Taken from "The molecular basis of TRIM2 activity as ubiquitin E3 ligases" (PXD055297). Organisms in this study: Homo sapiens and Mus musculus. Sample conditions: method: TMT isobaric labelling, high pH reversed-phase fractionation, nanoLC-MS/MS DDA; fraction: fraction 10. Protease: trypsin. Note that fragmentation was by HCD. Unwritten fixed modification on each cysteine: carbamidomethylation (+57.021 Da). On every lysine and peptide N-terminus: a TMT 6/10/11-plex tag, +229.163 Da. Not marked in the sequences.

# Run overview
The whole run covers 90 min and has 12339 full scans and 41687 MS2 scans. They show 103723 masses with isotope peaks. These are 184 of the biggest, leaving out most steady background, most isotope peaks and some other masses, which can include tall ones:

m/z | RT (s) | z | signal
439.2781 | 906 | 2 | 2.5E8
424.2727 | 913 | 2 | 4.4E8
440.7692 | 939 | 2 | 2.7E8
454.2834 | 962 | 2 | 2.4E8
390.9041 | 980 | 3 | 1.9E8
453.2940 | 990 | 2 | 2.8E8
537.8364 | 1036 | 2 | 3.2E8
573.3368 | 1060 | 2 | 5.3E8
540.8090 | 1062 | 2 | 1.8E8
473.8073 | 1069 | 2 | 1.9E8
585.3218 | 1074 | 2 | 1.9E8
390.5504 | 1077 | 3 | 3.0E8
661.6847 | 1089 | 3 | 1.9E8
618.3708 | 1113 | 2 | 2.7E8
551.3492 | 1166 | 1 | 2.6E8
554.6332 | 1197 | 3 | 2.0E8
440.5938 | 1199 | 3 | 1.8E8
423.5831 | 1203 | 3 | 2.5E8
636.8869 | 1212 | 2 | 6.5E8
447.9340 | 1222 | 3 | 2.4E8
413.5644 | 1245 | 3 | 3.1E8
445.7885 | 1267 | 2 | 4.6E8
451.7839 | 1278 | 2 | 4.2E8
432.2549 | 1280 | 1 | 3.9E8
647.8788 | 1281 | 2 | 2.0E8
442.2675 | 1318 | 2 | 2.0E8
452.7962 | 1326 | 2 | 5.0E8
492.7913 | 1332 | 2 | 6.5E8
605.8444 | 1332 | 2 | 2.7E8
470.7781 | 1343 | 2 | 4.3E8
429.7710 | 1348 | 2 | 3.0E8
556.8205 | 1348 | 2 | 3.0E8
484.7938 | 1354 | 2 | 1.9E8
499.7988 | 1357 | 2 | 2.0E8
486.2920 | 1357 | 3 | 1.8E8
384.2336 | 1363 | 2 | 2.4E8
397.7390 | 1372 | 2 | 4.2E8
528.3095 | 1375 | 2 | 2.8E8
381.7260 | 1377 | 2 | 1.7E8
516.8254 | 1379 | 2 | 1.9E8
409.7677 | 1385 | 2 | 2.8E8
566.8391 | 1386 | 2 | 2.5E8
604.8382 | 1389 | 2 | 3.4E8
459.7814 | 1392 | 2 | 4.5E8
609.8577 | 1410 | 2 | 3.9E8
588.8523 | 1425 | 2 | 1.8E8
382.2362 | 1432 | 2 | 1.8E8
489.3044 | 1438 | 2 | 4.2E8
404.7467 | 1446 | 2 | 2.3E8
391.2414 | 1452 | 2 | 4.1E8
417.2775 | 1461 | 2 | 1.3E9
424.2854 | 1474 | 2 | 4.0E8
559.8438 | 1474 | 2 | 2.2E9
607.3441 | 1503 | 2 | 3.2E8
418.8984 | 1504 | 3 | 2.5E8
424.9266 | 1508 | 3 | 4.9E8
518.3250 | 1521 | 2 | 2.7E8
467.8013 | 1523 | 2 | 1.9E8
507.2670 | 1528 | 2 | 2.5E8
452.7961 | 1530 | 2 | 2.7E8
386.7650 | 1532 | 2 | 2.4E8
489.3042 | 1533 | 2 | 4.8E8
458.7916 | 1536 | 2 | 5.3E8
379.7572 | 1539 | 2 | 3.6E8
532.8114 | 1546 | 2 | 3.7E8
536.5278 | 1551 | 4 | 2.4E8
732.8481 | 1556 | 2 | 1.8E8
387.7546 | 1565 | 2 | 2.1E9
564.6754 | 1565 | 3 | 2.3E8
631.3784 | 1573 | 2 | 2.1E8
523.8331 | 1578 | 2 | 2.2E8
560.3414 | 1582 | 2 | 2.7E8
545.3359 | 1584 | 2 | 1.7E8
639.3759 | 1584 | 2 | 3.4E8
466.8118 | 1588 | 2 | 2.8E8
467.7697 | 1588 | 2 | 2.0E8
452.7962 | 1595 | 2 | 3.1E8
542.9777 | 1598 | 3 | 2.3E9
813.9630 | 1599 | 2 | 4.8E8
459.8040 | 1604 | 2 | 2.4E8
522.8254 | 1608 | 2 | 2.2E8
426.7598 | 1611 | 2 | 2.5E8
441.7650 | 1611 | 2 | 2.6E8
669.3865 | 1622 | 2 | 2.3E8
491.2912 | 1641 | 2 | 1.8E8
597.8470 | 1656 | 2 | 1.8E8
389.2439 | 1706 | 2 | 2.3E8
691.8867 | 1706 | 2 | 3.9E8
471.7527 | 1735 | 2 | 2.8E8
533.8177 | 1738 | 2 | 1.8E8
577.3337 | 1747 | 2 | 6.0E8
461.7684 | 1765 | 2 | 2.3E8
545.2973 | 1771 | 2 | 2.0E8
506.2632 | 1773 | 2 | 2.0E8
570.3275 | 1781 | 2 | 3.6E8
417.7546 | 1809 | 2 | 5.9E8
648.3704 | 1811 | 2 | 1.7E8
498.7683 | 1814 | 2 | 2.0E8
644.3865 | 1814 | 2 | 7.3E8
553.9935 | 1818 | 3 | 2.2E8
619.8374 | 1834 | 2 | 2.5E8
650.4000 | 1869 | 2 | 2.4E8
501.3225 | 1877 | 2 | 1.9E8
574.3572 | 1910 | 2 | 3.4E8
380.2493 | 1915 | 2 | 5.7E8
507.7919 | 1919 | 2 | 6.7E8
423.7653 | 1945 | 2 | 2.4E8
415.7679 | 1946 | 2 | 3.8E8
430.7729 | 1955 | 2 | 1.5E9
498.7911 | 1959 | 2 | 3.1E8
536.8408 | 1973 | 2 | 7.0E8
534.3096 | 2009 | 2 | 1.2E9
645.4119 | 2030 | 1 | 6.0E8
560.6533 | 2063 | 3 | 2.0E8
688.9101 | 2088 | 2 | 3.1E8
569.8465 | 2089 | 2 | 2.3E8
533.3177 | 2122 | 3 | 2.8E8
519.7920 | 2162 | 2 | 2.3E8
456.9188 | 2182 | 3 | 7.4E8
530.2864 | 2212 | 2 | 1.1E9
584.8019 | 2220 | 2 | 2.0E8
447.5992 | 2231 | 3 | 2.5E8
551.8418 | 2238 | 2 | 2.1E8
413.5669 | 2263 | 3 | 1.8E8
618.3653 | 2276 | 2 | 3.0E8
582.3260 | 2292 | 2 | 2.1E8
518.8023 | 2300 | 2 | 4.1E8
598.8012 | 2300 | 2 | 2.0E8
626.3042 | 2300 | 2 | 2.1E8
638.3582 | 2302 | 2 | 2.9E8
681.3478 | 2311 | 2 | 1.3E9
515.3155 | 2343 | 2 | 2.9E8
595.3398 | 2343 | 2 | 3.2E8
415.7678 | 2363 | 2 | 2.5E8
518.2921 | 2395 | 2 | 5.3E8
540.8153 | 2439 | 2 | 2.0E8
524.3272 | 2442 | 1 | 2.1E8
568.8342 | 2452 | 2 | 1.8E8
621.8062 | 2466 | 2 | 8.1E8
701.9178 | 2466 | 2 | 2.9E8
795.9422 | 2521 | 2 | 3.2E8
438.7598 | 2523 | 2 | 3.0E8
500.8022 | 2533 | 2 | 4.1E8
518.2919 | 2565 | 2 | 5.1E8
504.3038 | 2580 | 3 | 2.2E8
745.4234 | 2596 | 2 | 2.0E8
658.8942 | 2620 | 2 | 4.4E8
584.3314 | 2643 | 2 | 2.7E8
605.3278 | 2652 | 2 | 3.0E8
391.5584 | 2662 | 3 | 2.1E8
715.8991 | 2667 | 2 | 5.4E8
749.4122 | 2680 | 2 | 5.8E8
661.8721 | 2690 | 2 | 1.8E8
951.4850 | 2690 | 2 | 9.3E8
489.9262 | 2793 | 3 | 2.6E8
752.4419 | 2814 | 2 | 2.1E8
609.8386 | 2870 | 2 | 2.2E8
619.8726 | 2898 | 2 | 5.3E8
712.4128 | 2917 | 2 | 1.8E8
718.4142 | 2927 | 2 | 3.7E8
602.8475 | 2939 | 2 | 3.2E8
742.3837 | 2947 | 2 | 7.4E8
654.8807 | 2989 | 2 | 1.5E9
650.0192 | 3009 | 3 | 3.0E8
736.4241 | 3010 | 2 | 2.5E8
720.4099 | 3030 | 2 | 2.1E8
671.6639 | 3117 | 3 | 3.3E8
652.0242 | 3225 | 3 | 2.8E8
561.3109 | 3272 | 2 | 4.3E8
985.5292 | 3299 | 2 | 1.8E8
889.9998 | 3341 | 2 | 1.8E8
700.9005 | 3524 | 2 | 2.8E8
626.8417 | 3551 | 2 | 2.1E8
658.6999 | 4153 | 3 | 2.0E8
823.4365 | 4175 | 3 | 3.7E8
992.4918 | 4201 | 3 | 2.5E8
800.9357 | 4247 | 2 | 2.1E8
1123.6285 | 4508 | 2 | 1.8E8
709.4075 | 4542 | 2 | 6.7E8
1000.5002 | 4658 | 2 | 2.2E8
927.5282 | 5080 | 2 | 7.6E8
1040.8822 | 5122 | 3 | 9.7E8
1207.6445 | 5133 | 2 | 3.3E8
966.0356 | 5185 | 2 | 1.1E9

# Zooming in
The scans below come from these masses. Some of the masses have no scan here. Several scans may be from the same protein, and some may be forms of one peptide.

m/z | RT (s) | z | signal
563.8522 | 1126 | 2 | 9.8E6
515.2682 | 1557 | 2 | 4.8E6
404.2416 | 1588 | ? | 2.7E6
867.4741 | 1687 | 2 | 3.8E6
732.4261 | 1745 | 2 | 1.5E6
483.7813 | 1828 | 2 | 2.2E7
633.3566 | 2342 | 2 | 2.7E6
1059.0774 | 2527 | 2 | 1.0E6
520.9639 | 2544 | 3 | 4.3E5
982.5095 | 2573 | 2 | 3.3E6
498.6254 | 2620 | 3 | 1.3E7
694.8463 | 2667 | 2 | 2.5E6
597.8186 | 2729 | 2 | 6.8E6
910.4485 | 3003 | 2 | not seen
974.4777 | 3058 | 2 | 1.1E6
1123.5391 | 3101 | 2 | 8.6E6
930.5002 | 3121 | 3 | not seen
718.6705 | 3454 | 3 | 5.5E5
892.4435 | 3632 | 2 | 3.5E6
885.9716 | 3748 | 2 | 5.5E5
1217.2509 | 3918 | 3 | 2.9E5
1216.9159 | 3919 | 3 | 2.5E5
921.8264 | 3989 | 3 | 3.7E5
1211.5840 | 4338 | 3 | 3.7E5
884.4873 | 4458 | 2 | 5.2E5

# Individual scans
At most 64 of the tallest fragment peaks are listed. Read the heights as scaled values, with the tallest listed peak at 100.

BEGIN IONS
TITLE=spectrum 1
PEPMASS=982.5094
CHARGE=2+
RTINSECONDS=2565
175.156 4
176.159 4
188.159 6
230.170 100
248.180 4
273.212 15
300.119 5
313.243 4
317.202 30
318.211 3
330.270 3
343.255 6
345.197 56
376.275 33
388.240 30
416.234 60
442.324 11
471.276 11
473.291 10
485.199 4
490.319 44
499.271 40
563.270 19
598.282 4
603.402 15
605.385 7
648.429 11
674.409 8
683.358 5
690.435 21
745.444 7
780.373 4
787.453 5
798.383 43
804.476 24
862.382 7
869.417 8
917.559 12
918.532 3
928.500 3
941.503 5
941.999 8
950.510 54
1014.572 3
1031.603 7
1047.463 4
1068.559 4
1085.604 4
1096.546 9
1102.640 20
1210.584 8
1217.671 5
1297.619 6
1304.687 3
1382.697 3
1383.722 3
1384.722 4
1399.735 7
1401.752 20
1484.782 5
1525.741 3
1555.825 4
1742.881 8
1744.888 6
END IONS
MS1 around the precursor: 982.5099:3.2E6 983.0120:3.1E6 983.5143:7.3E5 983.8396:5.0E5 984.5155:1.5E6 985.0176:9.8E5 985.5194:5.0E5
Proposed sequence: DAM(ox)PSDANLNSINK (confident)
Identified fragments: 230.170 = intact tag, 300.119 = int PSD, 317.202 = a(1), 345.197 = b(1), 376.275 = y(1), 388.240 = a(2), 416.234 = b(2), 473.291 = y(2)-NH3, 485.199 = int PSDAN, 490.319 = y(2), 499.271 = b(3)-CH4SO, 563.270 = b(3), 598.282 = int PSDANL, 603.402 = y(3), 683.358 = b(5)-CH4SO, 690.435 = y(4), 787.453 = y(5)-NH3, 798.383 = b(6)-CH4SO, 804.476 = y(5), 862.382 = b(6), 869.417 = b(7)-CH4SO, 917.559 = y(6), 950.510 = p-CH4SO^2+, 1014.572 = y(7)-NH3, 1031.603 = y(7), 1047.463 = b(8), 1096.546 = b(9)-CH4SO, 1102.640 = y(8), 1210.584 = b(10)-CH4SO, 1217.671 = y(9), 1297.619 = b(11)-CH4SO, 1384.722 = y(11)-NH3, 1401.752 = y(11), 1484.782 = y(12)-CH4SO, 1555.825 = y(13)-CH4SO

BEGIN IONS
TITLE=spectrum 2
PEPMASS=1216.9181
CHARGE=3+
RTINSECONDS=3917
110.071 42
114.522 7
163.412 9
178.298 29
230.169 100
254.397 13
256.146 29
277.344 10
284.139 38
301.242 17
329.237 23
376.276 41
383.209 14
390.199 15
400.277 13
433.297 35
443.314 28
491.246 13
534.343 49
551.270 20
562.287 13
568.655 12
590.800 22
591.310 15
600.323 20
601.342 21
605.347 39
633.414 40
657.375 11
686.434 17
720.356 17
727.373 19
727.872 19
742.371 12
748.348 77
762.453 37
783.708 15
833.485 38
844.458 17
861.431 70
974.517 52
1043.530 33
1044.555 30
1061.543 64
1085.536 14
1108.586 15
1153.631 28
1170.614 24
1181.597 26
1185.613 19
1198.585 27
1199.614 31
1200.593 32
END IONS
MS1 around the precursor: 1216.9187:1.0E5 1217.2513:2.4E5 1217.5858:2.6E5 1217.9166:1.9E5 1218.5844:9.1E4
Proposed sequence: CTAGEILSHPWVSDDASQENNM(ox)QAEVTGK (confident)
Identified fragments: 110.071 = H immonium, 230.169 = intact tag, 256.146 = int PW-CO, 284.139 = int PW, 376.276 = y(1), 383.209 = int PWV, 390.199 = b(1), 433.297 = y(2), 491.246 = b(2), 534.343 = y(3), 562.287 = b(3), 590.800 = b(9)-H2O^2+, 633.414 = y(4), 720.356 = a(5), 748.348 = b(5), 762.453 = y(5), 833.485 = y(6), 861.431 = b(6), 974.517 = b(7), 1043.530 = b(8)-H2O, 1061.543 = b(8), 1108.586 = y(8), 1170.614 = a(9), 1198.585 = b(9)

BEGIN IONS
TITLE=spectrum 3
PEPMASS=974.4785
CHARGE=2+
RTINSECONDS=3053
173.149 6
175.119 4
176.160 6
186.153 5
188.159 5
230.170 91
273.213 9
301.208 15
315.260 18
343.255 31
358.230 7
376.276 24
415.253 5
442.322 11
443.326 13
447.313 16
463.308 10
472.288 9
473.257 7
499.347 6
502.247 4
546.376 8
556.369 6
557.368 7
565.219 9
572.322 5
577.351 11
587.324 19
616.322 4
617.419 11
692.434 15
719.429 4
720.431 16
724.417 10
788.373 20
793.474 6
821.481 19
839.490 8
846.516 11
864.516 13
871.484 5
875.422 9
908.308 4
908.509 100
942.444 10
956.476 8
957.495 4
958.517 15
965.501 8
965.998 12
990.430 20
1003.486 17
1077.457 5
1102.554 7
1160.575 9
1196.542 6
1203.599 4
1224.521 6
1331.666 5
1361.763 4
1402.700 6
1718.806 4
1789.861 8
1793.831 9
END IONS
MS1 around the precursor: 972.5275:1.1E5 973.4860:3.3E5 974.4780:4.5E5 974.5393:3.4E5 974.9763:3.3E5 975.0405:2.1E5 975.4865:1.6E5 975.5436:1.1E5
Proposed sequence: AGGGGSGDSDSFFNSK (confident)
Identified fragments: 230.170 = intact tag, 273.213 = a(1), 301.208 = b(1), 358.230 = b(2), 376.276 = y(1), 415.253 = b(3), 463.308 = y(2), 577.351 = y(3), 616.322 = b(6), 724.417 = y(4), 788.373 = b(8), 871.484 = y(5), 958.517 = y(6), 990.430 = b(10), 1077.457 = b(11), 1160.575 = y(8), 1196.542 = a(12), 1224.521 = b(12)

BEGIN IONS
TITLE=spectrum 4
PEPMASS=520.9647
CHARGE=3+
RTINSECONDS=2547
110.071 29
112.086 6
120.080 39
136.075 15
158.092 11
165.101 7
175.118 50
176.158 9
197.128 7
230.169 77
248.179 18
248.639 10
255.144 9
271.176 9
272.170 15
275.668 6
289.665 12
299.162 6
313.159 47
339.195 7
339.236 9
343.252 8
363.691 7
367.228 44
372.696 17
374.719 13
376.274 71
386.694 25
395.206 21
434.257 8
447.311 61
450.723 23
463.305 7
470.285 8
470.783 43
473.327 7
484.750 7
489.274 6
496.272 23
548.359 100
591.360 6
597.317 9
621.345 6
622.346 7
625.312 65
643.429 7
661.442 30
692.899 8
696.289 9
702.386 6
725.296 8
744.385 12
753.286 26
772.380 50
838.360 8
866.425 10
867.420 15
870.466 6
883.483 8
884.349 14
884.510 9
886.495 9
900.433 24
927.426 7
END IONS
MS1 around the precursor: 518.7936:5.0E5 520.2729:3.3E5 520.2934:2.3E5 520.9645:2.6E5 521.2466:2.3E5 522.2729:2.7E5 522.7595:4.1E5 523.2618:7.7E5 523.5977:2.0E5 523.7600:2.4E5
Proposed sequence: HEEFQITAK (confident)
Identified fragments: 110.071 = H immonium, 120.080 = F immonium, 230.169 = intact tag, 248.639 = b(2)^2+, 313.159 = b(3)^2+, 339.236 = a(1), 367.228 = b(1), 376.274 = y(1), 386.694 = b(4)^2+, 447.311 = y(2), 450.723 = b(5)^2+, 496.272 = b(2), 548.359 = y(3), 597.317 = a(3), 625.312 = b(3), 643.429 = y(4)-H2O, 661.442 = y(4), 744.385 = a(4), 772.380 = b(4), 900.433 = b(5)

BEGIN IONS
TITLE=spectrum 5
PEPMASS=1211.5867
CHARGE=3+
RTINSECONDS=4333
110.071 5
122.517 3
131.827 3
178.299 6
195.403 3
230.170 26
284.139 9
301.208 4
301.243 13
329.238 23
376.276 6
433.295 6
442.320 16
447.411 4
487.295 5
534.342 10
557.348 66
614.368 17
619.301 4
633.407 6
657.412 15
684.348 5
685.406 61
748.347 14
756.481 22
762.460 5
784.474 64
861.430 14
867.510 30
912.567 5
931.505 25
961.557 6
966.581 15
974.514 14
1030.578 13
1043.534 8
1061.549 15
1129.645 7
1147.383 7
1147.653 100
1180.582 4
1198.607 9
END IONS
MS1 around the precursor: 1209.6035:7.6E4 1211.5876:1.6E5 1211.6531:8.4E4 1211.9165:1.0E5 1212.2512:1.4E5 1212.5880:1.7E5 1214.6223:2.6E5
Relative to scan 2, the neutral mass is about 15.99 Da lighter. Shared peaks include that scan's b(7), b(8), b(9), y(1), y(2), y(3), y(4) and y(5).
Proposed sequence: CTAGEILSHPWVSDDASQENNMQAEVTGK (fairly confident)
Identified fragments: 110.071 = H immonium, 230.170 = intact tag, 376.276 = y(1), 433.295 = y(2), 534.342 = y(3), 619.301 = b(4), 633.407 = y(4), 748.347 = b(5), 762.460 = y(5), 861.430 = b(6), 961.557 = y(7), 974.514 = b(7), 1043.534 = b(8)-H2O, 1061.549 = b(8), 1180.582 = b(9)-H2O, 1198.607 = b(9)

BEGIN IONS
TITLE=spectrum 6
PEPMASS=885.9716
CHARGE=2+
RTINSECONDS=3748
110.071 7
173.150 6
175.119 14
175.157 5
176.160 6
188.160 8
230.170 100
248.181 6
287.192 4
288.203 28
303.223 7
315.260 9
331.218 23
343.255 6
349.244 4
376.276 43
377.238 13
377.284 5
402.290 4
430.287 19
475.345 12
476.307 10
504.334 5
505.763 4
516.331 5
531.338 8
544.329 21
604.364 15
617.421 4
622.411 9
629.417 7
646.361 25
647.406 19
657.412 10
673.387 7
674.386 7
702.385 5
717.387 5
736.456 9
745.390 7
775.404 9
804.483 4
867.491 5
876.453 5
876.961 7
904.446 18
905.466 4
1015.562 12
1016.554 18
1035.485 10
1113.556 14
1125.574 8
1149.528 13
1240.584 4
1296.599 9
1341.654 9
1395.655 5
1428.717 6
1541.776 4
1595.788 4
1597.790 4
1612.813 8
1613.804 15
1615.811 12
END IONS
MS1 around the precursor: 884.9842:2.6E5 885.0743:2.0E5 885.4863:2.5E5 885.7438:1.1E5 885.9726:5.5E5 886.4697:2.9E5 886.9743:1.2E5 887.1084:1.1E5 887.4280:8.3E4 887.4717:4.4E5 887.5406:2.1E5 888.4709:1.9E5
Proposed sequence: TVTDEEMNFVK (confident)
Identified fragments: 230.170 = intact tag, 303.223 = a(1), 331.218 = b(1), 376.276 = y(1), 402.290 = a(2), 430.287 = b(2), 475.345 = y(2), 531.338 = b(3), 622.411 = y(3), 646.361 = b(4), 736.456 = y(4), 775.404 = b(5), 867.491 = y(5), 876.453 = a(6), 876.961 = p-H2O^2+, 904.446 = b(6), 1035.485 = b(7), 1125.574 = y(7), 1149.528 = b(8), 1296.599 = b(9), 1341.654 = y(9), 1395.655 = b(10)

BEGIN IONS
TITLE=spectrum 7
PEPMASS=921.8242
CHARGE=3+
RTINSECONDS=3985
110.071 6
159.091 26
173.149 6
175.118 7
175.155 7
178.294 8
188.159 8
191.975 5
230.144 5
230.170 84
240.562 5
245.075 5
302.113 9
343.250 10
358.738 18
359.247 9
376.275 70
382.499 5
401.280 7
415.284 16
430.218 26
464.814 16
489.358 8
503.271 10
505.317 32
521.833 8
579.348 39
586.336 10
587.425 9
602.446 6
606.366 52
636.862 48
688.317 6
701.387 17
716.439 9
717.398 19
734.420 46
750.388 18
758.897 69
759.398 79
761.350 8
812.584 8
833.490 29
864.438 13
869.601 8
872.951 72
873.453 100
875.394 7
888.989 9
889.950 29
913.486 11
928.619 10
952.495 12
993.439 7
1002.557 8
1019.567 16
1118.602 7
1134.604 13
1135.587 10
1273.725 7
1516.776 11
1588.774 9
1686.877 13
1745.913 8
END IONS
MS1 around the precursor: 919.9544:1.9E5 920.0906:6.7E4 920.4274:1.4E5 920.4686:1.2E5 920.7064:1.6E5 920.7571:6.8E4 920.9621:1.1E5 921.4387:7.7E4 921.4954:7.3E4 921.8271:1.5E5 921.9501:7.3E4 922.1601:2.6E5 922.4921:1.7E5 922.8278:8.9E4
Proposed sequence: KELVNDDEDIDWVQTEK (confident)
Identified fragments: 159.091 = W immonium, 230.170 = intact tag, 245.075 = int DE, 302.113 = int DW, 358.738 = b(2)^2+, 359.247 = y(1)-NH3, 376.275 = y(1), 415.284 = b(3)^2+, 464.814 = b(4)^2+, 505.317 = y(2), 521.833 = b(5)^2+, 579.348 = b(6)^2+, 587.425 = b(1), 606.366 = y(3), 636.862 = b(7)^2+, 701.387 = b(8)^2+, 717.398 = y(4)-NH3, 734.420 = y(4), 750.388 = b(9)-NH3^2+, 758.897 = b(9)^2+, 759.398 = b(9)^2+ iso1, 833.490 = y(5), 864.438 = b(11)-NH3^2+, 872.951 = b(11)^2+, 873.453 = b(11)^2+ iso1, 928.619 = b(4), 1019.567 = y(6), 1134.604 = y(7), 1516.776 = b(9), 1588.774 = y(11)-H2O

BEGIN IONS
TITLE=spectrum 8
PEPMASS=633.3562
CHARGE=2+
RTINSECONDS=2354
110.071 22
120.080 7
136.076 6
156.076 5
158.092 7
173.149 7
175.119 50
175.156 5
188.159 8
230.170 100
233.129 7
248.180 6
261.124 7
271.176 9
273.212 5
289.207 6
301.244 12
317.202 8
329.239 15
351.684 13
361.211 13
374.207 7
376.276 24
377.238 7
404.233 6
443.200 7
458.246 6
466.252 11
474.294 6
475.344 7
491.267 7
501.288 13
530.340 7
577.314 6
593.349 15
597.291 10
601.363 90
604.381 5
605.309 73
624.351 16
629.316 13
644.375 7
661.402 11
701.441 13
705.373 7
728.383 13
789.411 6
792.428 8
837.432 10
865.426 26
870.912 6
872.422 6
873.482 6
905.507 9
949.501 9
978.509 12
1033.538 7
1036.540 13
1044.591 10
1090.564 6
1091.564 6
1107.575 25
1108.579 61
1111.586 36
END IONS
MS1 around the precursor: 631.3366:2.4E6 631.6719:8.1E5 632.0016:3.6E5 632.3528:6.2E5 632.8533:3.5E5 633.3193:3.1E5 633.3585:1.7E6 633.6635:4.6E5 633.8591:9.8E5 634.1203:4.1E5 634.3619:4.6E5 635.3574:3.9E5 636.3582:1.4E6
Proposed sequence: SSSNPYLIR (confident)
Identified fragments: 136.076 = Y immonium, 158.092 = y(1)-NH3, 175.119 = y(1), 230.170 = intact tag, 271.176 = y(2)-NH3, 289.207 = a(1), 317.202 = b(1), 374.207 = int PYL, 404.233 = b(2), 466.252 = y(8)-H2O^2+, 491.267 = b(3), 577.314 = a(4), 605.309 = b(4), 624.351 = p-H2O^2+, 644.375 = y(5)-NH3, 661.402 = y(5), 837.432 = a(6), 865.426 = b(6), 949.501 = y(8), 978.509 = b(7)

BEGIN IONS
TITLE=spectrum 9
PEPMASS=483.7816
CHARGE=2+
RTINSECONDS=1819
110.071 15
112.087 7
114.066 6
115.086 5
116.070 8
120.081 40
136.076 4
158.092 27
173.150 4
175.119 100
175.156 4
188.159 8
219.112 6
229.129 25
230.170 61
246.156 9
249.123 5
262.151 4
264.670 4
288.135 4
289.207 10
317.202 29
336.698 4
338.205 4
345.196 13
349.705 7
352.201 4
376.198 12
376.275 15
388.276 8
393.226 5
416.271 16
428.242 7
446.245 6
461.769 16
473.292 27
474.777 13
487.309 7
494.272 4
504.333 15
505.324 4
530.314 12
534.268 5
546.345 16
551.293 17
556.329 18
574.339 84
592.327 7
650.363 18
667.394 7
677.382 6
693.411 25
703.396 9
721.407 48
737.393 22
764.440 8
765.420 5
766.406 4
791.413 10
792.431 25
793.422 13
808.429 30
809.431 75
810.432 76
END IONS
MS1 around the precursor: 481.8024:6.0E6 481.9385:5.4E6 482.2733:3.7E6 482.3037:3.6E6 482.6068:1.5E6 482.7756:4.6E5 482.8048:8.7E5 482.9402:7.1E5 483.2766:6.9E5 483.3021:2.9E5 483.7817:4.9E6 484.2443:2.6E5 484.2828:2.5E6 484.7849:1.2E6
Proposed sequence: SVGTFAR (confident)
Identified fragments: 112.087 = R-NH3 immonium, 120.081 = F immonium, 158.092 = y(1)-NH3, 175.119 = y(1), 219.112 = int FA, 229.129 = y(2)-NH3, 230.170 = intact tag, 246.156 = y(2), 249.123 = int TF, 289.207 = a(1), 317.202 = b(1), 376.198 = y(3)-NH3, 388.276 = a(2), 393.226 = y(3), 416.271 = b(2), 473.292 = b(3), 474.777 = p-H2O^2+, 494.272 = y(4), 534.268 = y(5)-NH3, 546.345 = a(4), 551.293 = y(5), 556.329 = b(4)-H2O, 574.339 = b(4), 650.363 = y(6), 693.411 = a(5), 703.396 = b(5)-H2O, 721.407 = b(5)

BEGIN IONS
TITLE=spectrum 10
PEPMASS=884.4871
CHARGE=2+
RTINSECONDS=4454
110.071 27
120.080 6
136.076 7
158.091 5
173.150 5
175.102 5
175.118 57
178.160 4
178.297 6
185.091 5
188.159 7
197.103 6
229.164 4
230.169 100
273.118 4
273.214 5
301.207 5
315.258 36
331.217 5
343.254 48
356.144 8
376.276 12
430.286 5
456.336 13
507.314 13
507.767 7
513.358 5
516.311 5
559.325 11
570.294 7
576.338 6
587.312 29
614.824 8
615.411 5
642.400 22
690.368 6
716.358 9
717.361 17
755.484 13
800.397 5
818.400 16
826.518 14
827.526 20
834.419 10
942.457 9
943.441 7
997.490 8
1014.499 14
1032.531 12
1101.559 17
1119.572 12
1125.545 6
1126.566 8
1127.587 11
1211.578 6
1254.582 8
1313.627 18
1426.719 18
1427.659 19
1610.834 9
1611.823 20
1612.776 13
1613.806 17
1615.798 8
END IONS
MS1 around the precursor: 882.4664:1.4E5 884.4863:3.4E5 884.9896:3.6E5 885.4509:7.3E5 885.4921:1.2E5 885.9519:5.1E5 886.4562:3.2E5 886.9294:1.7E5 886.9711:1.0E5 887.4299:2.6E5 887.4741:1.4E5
Proposed sequence: LIGELAPEEPSLDR (confident)
Identified fragments: 158.091 = y(1)-NH3, 175.118 = y(1), 230.169 = intact tag, 273.118 = y(2)-NH3, 315.258 = a(1), 343.254 = b(1), 356.144 = int PEE, 456.336 = b(2), 513.358 = b(3), 570.294 = y(5)-NH3, 587.312 = y(5), 642.400 = b(4), 716.358 = y(6), 755.484 = b(5), 826.518 = b(6), 942.457 = y(8), 1126.566 = y(10)

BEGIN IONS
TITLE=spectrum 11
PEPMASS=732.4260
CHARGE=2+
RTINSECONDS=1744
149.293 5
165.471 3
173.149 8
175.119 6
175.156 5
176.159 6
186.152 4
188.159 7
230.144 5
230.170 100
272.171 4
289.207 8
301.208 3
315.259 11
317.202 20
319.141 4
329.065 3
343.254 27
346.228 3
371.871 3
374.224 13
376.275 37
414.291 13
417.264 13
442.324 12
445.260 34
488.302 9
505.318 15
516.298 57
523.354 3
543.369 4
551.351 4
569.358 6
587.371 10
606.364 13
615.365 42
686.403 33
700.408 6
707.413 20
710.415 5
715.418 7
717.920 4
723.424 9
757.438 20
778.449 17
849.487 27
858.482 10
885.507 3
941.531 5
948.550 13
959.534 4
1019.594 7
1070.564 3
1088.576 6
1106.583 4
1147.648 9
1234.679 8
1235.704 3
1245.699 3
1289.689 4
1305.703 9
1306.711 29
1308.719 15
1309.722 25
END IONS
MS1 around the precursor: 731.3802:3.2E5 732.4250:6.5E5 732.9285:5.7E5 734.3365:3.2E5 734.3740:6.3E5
Proposed sequence: SGAAVAATTEK (confident)
Identified fragments: 230.170 = intact tag, 289.207 = a(1), 317.202 = b(1), 346.228 = a(2), 374.224 = b(2), 376.275 = y(1), 417.264 = a(3), 445.260 = b(3), 488.302 = a(4), 505.318 = y(2), 516.298 = b(4), 587.371 = a(5), 606.364 = y(3), 615.365 = b(5), 686.403 = b(6), 707.413 = y(4), 723.424 = p-H2O^2+, 757.438 = b(7), 778.449 = y(5), 849.487 = y(6), 858.482 = b(8), 941.531 = b(9)-H2O, 948.550 = y(7), 959.534 = b(9), 1019.594 = y(8), 1070.564 = b(10)-H2O, 1088.576 = b(10), 1147.648 = y(10)

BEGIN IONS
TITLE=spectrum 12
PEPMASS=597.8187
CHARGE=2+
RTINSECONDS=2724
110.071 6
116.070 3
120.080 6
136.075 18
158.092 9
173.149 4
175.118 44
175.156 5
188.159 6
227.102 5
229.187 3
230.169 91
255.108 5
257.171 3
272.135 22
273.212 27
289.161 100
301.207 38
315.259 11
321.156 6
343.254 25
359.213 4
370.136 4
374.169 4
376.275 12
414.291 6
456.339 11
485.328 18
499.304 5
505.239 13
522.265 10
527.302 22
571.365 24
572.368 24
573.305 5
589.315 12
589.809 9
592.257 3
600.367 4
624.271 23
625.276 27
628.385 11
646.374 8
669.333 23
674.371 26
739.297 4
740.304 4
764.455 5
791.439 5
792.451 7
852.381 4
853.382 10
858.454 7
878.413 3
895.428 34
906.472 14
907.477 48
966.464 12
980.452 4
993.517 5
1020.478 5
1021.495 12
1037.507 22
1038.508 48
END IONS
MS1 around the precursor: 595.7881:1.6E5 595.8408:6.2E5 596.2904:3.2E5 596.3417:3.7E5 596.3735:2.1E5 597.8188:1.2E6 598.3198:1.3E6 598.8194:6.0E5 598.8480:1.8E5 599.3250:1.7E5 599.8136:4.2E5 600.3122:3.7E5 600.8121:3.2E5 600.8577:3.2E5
Proposed sequence: LLDGYDNR (confident)
Identified fragments: 136.075 = Y immonium, 158.092 = y(1)-NH3, 175.118 = y(1), 230.169 = intact tag, 272.135 = y(2)-NH3, 289.161 = y(2), 315.259 = a(1), 343.254 = b(1), 456.339 = b(2), 571.365 = b(3), 624.271 = y(5), 628.385 = b(4), 739.297 = y(6), 852.381 = y(7), 906.472 = b(6)
Likely also present: APEFPSYR, charge 2, m/z 598.32; its peaks: 522.265 = y(4), 527.302 = b(3), 669.333 = y(5), 674.371 = b(4), 858.454 = b(6), 895.428 = y(7)

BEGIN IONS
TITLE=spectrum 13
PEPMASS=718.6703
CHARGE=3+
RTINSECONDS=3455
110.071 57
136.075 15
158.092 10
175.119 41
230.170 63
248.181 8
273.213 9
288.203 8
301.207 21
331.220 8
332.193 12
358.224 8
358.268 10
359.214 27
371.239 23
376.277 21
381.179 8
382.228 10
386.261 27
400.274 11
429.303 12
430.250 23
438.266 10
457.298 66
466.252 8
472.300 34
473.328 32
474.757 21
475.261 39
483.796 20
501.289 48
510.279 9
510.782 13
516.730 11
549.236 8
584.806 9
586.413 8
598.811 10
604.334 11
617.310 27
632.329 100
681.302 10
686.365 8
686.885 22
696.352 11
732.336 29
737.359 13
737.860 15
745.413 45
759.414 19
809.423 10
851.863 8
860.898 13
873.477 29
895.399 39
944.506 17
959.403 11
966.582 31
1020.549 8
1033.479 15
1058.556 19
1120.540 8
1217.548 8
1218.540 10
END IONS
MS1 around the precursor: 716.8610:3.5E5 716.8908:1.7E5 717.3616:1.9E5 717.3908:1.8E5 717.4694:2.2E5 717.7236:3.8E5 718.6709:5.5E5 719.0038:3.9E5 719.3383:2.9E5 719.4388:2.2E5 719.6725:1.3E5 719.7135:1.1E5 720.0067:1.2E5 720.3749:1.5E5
Proposed sequence: AEAMLQANHYDM(ox)DMIR (leaning); else AEAMLQANHYDMDM(ox)IR (doubtful)
Identified fragments, taking the likeliest candidate: 110.071 = H immonium, 136.075 = Y immonium, 158.092 = y(1)-NH3, 175.119 = y(1), 230.170 = intact tag, 273.213 = a(1), 288.203 = y(2), 301.207 = b(1), 430.250 = b(2), 501.289 = b(3), 604.334 = a(4), 617.310 = y(5)-CH4SO, 632.329 = b(4), 681.302 = y(5), 732.336 = y(6)-CH4SO, 737.359 = b(11)^2+, 737.860 = b(11)^2+ iso1, 745.413 = b(5), 873.477 = b(6), 895.399 = y(7)-CH4SO, 944.506 = b(7), 959.403 = y(7), 1058.556 = b(8)

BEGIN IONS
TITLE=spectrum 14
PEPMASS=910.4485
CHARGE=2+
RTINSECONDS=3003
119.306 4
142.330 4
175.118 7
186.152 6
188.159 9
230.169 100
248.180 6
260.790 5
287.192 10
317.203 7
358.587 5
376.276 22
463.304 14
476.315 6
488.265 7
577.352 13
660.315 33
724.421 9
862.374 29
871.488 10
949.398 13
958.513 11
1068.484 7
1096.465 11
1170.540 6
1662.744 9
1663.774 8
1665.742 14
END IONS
Compared with scan 3, the neutral mass is about 128.06 Da lighter. Recurring here: that scan's y(1), y(2), y(3), y(4), y(5) and y(6). Shifted by that mass: scan 3's b(3) to 287.192 (b(1) here), b(6) to 488.265 (b(4) here), b(8) to 660.315 (b(6) here), b(10) to 862.374 (b(8) here), b(11) to 949.398 (b(9) here).
Proposed sequence: GGGSGDSDSFFNSK (confident)
Identified fragments: 230.169 = intact tag, 287.192 = b(1), 376.276 = y(1), 463.304 = y(2), 488.265 = b(4), 577.352 = y(3), 660.315 = b(6), 724.421 = y(4), 862.374 = b(8), 871.488 = y(5), 949.398 = b(9), 958.513 = y(6), 1068.484 = a(10), 1096.465 = b(10)

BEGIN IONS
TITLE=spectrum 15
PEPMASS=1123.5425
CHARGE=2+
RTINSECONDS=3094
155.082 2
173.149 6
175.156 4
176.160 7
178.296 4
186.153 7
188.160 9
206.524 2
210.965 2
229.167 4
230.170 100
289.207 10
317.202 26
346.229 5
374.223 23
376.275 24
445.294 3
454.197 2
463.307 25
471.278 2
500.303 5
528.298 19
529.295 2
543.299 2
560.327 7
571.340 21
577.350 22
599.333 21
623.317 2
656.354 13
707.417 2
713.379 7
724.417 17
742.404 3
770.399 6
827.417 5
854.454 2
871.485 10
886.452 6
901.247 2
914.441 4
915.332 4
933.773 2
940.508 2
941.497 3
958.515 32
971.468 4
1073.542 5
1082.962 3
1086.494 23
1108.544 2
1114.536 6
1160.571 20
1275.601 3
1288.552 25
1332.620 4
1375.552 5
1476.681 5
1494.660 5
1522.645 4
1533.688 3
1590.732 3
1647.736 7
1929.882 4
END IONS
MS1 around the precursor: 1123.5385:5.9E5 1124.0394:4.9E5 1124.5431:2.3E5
Relative to scan 3, the neutral mass is about 298.13 Da heavier. The peaks in common include that scan's y(1), y(2), y(3), y(4), y(5), y(6) and y(8). Shifted by that mass: that scan's b(1) to 599.333 (b(5) here), b(2) to 656.354 (b(6) here), b(3) to 713.379 (b(7) here), b(6) to 914.441 (b(10) here), b(8) to 1086.494 (b(12) here).
Proposed sequence: SGPGAGGGGSGDSDSFFNSK (confident)
Identified fragments: 155.082 = int GP, 230.170 = intact tag, 289.207 = a(1), 317.202 = b(1), 346.229 = a(2), 374.223 = b(2), 376.275 = y(1), 445.294 = y(2)-H2O, 463.307 = y(2), 471.278 = b(3), 500.303 = a(4), 528.298 = b(4), 560.327 = y(3)-NH3, 571.340 = a(5), 577.350 = y(3), 599.333 = b(5), 656.354 = b(6), 713.379 = b(7), 724.417 = y(4), 742.404 = a(8), 770.399 = b(8), 827.417 = b(9), 854.454 = y(5)-NH3, 871.485 = y(5), 886.452 = a(10), 914.441 = b(10), 940.508 = y(6)-H2O, 941.497 = y(6)-NH3, 958.515 = y(6), 971.468 = b(11), 1073.542 = y(7), 1086.494 = b(12), 1114.536 = p-H2O^2+, 1160.571 = y(8), 1275.601 = y(9), 1288.552 = b(14), 1332.620 = y(10), 1476.681 = y(12), 1494.660 = a(16), 1522.645 = b(16), 1533.688 = y(13), 1590.732 = y(14), 1647.736 = y(15), 1929.882 = y(19)

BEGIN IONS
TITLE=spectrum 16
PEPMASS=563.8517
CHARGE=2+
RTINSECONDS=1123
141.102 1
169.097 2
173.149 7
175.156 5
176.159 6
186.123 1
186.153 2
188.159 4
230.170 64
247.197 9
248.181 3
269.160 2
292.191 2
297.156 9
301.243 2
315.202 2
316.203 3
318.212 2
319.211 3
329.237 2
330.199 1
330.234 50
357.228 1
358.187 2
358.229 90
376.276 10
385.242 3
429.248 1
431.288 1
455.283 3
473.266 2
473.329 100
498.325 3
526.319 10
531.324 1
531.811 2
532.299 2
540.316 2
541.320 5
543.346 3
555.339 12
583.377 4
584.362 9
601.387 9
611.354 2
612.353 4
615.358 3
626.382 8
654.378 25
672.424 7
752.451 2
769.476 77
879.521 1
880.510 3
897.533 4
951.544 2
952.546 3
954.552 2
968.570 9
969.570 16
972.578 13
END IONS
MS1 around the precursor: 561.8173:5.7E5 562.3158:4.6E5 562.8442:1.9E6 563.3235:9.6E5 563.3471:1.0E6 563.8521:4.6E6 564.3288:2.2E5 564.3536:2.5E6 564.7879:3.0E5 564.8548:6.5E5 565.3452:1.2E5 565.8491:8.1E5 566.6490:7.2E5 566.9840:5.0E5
Proposed sequence: unassigned

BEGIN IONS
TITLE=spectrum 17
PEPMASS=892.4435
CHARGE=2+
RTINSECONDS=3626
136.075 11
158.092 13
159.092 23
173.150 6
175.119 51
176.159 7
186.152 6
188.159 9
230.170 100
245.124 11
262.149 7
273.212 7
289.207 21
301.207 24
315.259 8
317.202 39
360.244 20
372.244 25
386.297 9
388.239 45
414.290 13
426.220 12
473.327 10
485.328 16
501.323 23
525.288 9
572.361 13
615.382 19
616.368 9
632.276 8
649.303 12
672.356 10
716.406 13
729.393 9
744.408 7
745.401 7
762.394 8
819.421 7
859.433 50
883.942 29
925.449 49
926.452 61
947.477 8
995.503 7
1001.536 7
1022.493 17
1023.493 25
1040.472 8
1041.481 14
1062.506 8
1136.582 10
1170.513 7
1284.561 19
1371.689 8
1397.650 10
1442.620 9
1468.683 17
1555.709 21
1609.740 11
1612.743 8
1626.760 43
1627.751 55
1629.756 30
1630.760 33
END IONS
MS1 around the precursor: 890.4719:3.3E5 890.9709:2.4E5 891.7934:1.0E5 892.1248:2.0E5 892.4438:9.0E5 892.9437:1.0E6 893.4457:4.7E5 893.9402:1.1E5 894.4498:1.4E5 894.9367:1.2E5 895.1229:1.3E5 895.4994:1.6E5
Proposed sequence: SALNEDYIGSGWSR (confident)
Identified fragments: 136.075 = Y immonium, 158.092 = y(1)-NH3, 159.092 = W immonium, 175.119 = y(1), 230.170 = intact tag, 245.124 = y(2)-NH3, 262.149 = y(2), 289.207 = a(1), 317.202 = b(1), 360.244 = a(2), 388.239 = b(2), 473.327 = a(3), 501.323 = b(3), 632.276 = y(6)-NH3, 649.303 = y(6), 744.408 = b(5), 762.394 = y(7), 859.433 = b(6), 925.449 = y(8), 1022.493 = b(7), 1040.472 = y(9)

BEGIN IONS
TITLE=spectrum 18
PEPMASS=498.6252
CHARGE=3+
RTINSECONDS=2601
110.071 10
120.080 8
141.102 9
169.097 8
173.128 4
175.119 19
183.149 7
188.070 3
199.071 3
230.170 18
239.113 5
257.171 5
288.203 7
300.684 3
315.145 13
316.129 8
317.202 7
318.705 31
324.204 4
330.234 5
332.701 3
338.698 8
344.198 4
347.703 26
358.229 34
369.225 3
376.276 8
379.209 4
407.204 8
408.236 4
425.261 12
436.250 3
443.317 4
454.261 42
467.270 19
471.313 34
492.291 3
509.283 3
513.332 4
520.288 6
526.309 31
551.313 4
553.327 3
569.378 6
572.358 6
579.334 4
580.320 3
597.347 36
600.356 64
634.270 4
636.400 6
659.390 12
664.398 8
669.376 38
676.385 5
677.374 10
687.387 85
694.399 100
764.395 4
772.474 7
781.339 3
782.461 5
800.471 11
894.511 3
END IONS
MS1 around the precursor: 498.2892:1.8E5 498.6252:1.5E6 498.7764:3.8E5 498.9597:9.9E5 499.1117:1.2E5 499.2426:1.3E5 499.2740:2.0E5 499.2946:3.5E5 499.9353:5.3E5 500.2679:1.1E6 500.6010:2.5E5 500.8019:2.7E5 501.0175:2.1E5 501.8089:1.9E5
Proposed sequence: QLESLPATHIR (confident)
Identified fragments: 110.071 = H immonium, 141.102 = int PA-CO, 169.097 = int PA, 175.119 = y(1), 230.170 = intact tag, 239.113 = int TH, 288.203 = y(2), 330.234 = a(1), 338.698 = y(6)-H2O^2+, 347.703 = y(6)^2+, 358.229 = b(1), 407.204 = int PATH, 408.236 = y(3)-NH3, 425.261 = y(3), 443.317 = a(2), 471.313 = b(2), 509.283 = y(4)-NH3, 520.288 = int PATHI, 526.309 = y(4), 572.358 = a(3), 579.334 = y(5)-H2O, 580.320 = y(5)-NH3, 597.347 = y(5), 600.356 = b(3), 659.390 = a(4), 669.376 = b(4)-H2O, 676.385 = y(6)-H2O, 677.374 = y(6)-NH3, 687.387 = b(4), 694.399 = y(6), 772.474 = a(5), 782.461 = b(5)-H2O, 800.471 = b(5), 894.511 = y(8)

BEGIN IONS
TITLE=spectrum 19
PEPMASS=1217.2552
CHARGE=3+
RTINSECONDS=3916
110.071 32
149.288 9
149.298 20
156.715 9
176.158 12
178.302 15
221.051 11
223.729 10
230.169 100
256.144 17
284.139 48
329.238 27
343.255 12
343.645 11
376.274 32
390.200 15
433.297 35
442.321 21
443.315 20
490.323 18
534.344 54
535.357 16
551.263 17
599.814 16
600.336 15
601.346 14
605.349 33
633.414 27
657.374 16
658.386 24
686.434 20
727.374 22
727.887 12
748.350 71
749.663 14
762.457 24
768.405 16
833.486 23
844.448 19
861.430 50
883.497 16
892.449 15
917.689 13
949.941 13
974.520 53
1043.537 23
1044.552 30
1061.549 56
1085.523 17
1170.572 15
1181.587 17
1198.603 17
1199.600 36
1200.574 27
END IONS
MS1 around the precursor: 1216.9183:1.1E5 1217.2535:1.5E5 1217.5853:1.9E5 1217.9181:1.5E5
Proposed sequence: CTAGEILSHPWVSDDASQENNM(ox)QAEVTGK via the M+1 peak (leaning); else CTAGEILSHPW(ox)VSDDASQENNMQAEVTGK via the M+1 peak (doubtful)
Identified fragments, taking the likeliest candidate: 110.071 = H immonium, 230.169 = intact tag, 376.274 = y(1), 390.200 = b(1), 433.297 = y(2), 534.344 = y(3), 599.814 = b(9)^2+, 633.414 = y(4), 748.350 = b(5), 762.457 = y(5), 833.486 = y(6), 861.430 = b(6), 974.520 = b(7), 1043.537 = b(8)-H2O, 1061.549 = b(8), 1198.603 = b(9), 1199.600 = b(9) iso1

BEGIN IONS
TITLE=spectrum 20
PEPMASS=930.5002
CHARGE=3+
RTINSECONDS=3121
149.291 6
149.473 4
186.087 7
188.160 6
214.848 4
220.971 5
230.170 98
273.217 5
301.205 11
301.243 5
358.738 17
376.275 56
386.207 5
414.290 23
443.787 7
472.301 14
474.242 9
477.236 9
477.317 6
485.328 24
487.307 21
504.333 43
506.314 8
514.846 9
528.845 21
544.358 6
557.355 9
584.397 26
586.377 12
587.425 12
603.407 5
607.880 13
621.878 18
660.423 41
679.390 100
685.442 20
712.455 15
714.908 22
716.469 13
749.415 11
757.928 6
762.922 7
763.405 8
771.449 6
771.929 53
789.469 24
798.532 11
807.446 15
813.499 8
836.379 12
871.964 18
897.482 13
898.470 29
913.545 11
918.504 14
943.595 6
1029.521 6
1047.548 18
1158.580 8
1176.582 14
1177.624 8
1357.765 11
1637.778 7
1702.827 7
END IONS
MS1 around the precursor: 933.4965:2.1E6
Proposed sequence: KELGGLGEDANAEEEEGVQK (confident)
Identified fragments: 186.087 = int AN, 230.170 = intact tag, 358.738 = b(2)^2+, 376.275 = y(1), 443.787 = b(4)^2+, 472.301 = b(5)^2+, 487.307 = y(2)-NH3, 504.333 = y(2), 528.845 = b(6)^2+, 557.355 = b(7)^2+, 586.377 = y(3)-NH3, 587.425 = b(1), 603.407 = y(3), 621.878 = b(8)^2+, 660.423 = y(4), 679.390 = b(9)^2+, 714.908 = b(10)^2+, 716.469 = b(2), 762.922 = b(11)-H2O^2+, 763.405 = b(11)-NH3^2+, 771.449 = y(5)-H2O, 771.929 = b(11)^2+, 789.469 = y(5), 807.446 = b(12)^2+, 871.964 = b(13)^2+, 918.504 = y(6), 943.595 = b(5), 1047.548 = y(7), 1158.580 = y(8)-H2O, 1176.582 = y(8), 1357.765 = b(9)

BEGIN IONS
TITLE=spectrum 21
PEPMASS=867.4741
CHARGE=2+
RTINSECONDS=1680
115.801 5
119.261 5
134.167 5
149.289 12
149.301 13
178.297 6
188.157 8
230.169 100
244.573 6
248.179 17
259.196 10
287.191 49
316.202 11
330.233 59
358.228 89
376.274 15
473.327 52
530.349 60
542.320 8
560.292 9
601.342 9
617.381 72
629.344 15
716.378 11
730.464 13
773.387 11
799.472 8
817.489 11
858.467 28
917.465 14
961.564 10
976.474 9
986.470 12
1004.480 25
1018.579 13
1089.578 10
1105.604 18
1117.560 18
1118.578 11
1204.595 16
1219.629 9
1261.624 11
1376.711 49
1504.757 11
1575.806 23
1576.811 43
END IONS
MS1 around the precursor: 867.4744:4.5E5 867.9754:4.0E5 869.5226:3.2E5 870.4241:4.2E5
Proposed sequence: GAPSSSGGSSISGPK (confident)
Identified fragments: 230.169 = intact tag, 259.196 = a(1), 287.191 = b(1), 330.233 = a(2), 358.228 = b(2), 376.274 = y(1), 473.327 = y(2), 530.349 = y(3), 542.320 = b(4), 617.381 = y(4), 629.344 = b(5), 716.378 = b(6), 730.464 = y(5), 773.387 = b(7), 817.489 = y(6), 858.467 = p-H2O^2+, 986.470 = b(10)-H2O, 1004.480 = b(10), 1018.579 = y(9), 1089.578 = a(11), 1105.604 = y(10), 1117.560 = b(11), 1204.595 = b(12), 1261.624 = b(13), 1376.711 = y(13)

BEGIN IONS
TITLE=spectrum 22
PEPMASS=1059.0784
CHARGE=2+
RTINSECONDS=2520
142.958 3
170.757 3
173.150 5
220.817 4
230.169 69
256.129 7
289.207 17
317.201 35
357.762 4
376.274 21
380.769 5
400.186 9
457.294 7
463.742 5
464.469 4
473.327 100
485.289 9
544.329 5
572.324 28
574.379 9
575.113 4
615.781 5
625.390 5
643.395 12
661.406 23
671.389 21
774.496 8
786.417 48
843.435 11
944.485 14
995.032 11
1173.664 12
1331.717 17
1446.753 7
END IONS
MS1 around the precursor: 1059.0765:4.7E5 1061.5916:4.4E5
Proposed sequence: SPASVN(deam)GTPSSQLSTPK (confident)
Identified fragments: 230.169 = intact tag, 256.129 = int PAS, 289.207 = a(1), 317.201 = b(1), 376.274 = y(1), 457.294 = a(3), 473.327 = y(2), 485.289 = b(3), 544.329 = a(4), 572.324 = b(4), 574.379 = y(3), 643.395 = y(4)-H2O, 661.406 = y(4), 671.389 = b(5), 774.496 = y(5), 786.417 = b(6), 843.435 = b(7), 944.485 = b(8), 1173.664 = y(9), 1331.717 = y(11), 1446.753 = y(12)

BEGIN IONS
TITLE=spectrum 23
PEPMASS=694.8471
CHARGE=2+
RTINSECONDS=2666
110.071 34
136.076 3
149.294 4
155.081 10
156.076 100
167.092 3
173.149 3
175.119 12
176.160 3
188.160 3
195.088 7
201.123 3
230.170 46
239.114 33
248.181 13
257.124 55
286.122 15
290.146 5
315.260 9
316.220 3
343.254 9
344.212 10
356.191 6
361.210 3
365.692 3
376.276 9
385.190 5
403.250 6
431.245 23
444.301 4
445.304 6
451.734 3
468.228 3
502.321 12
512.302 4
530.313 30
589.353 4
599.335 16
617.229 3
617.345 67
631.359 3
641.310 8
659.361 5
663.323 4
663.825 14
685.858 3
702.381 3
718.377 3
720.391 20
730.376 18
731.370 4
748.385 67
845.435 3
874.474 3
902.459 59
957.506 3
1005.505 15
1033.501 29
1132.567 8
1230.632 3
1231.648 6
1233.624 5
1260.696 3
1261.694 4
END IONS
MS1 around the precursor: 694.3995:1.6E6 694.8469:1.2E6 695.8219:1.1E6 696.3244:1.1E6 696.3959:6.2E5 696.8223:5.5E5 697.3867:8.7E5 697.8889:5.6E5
Proposed sequence: NSVSMPGMVTH (confident)
Identified fragments: 110.071 = H immonium, 155.081 = int PG, 156.076 = y(1), 201.123 = int VT, 230.170 = intact tag, 239.114 = y(2)-H2O, 257.124 = y(2), 286.122 = int MPG, 316.220 = a(1), 344.212 = b(1), 356.191 = y(3), 385.190 = int PGMV, 403.250 = a(2), 431.245 = b(2), 502.321 = a(3), 512.302 = b(3)-H2O, 530.313 = b(3), 589.353 = a(4), 599.335 = b(4)-H2O, 617.345 = b(4), 641.310 = y(6), 720.391 = a(5), 730.376 = b(5)-H2O, 748.385 = b(5), 845.435 = b(6), 902.459 = b(7), 1005.505 = a(8), 1033.501 = b(8), 1132.567 = b(9), 1233.624 = b(10)

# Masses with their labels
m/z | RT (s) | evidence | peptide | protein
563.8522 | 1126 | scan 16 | unassigned | -
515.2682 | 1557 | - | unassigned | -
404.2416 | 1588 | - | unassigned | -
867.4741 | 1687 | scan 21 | GAPSSSGGSSISGPK | Dclk2
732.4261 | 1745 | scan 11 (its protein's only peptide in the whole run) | SGAAVAATTEK | Fech (rests on one peptide)
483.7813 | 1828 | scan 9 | SVGTFAR | Mta1
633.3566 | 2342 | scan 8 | SSSNPYLIR | Mta1 (or a close relative)
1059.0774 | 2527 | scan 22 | SPASVN(deam)GTPSSQLSTPK | Dclk2
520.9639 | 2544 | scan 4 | HEEFQITAK | Trio
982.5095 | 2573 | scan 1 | DAM(ox)PSDANLNSINK | Ppp3ca
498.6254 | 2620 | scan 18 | QLESLPATHIR | Mta1
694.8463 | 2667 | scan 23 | NSVSMPGMVTH | Trio
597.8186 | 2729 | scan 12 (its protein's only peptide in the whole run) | LLDGYDNR | Gabra2 (or a close relative) (rests on one peptide)
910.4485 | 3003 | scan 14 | GGGSGDSDSFFNSK | Efnb1
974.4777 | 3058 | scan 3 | AGGGGSGDSDSFFNSK | Efnb1
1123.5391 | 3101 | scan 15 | SGPGAGGGGSGDSDSFFNSK | Efnb1
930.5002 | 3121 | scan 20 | KELGGLGEDANAEEEEGVQK | Cnpy3
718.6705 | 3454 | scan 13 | AEAMLQANHYDM(ox)DMIR (site uncertain) | Trio
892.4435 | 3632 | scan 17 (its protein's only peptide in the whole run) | SALNEDYIGSGWSR | Exog (rests on one peptide)
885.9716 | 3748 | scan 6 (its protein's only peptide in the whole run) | TVTDEEMNFVK | Usp28 (rests on one peptide)
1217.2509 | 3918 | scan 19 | CTAGEILSHPWVSDDASQENNM(ox)QAEVTGK via the M+1 peak (uncertain) | Dclk2, if the peptide is right
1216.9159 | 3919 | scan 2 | CTAGEILSHPWVSDDASQENNM(ox)QAEVTGK | Dclk2
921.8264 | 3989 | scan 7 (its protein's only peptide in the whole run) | KELVNDDEDIDWVQTEK | Prkci (rests on one peptide)
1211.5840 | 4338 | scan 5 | CTAGEILSHPWVSDDASQENNMQAEVTGK | Dclk2
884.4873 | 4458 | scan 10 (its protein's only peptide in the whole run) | LIGELAPEEPSLDR | Fads2 (rests on one peptide)

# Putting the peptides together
- Scans 2, 5, 21 and 22: 3 peptides of Serine/threonine-protein kinase DCLK2 (Dclk2, Q6PGN3). These scans cover residues 26-40, 316-332 and 639-667 of its 756 residues. Scan 19 may belong here too.
- Scans 3, 14 and 15: 3 peptides of Ephrin-B1 (Efnb1, P52795). These scans cover residues 217-236 of its 345 residues.
- Scans 4, 13 and 23: 3 peptides of Triple functional domain protein (Trio, Q0KL02). These scans cover residues 971-986, 1091-1101 and 1182-1190 of its 3102 residues.
- Scans 8, 9 and 18: 3 peptides of Metastasis-associated protein MTA1 (Mta1, Q8K4B0). These scans cover residues 17-25, 113-123 and 219-225 of its 715 residues. 1 of the peptides could also come from a close relative.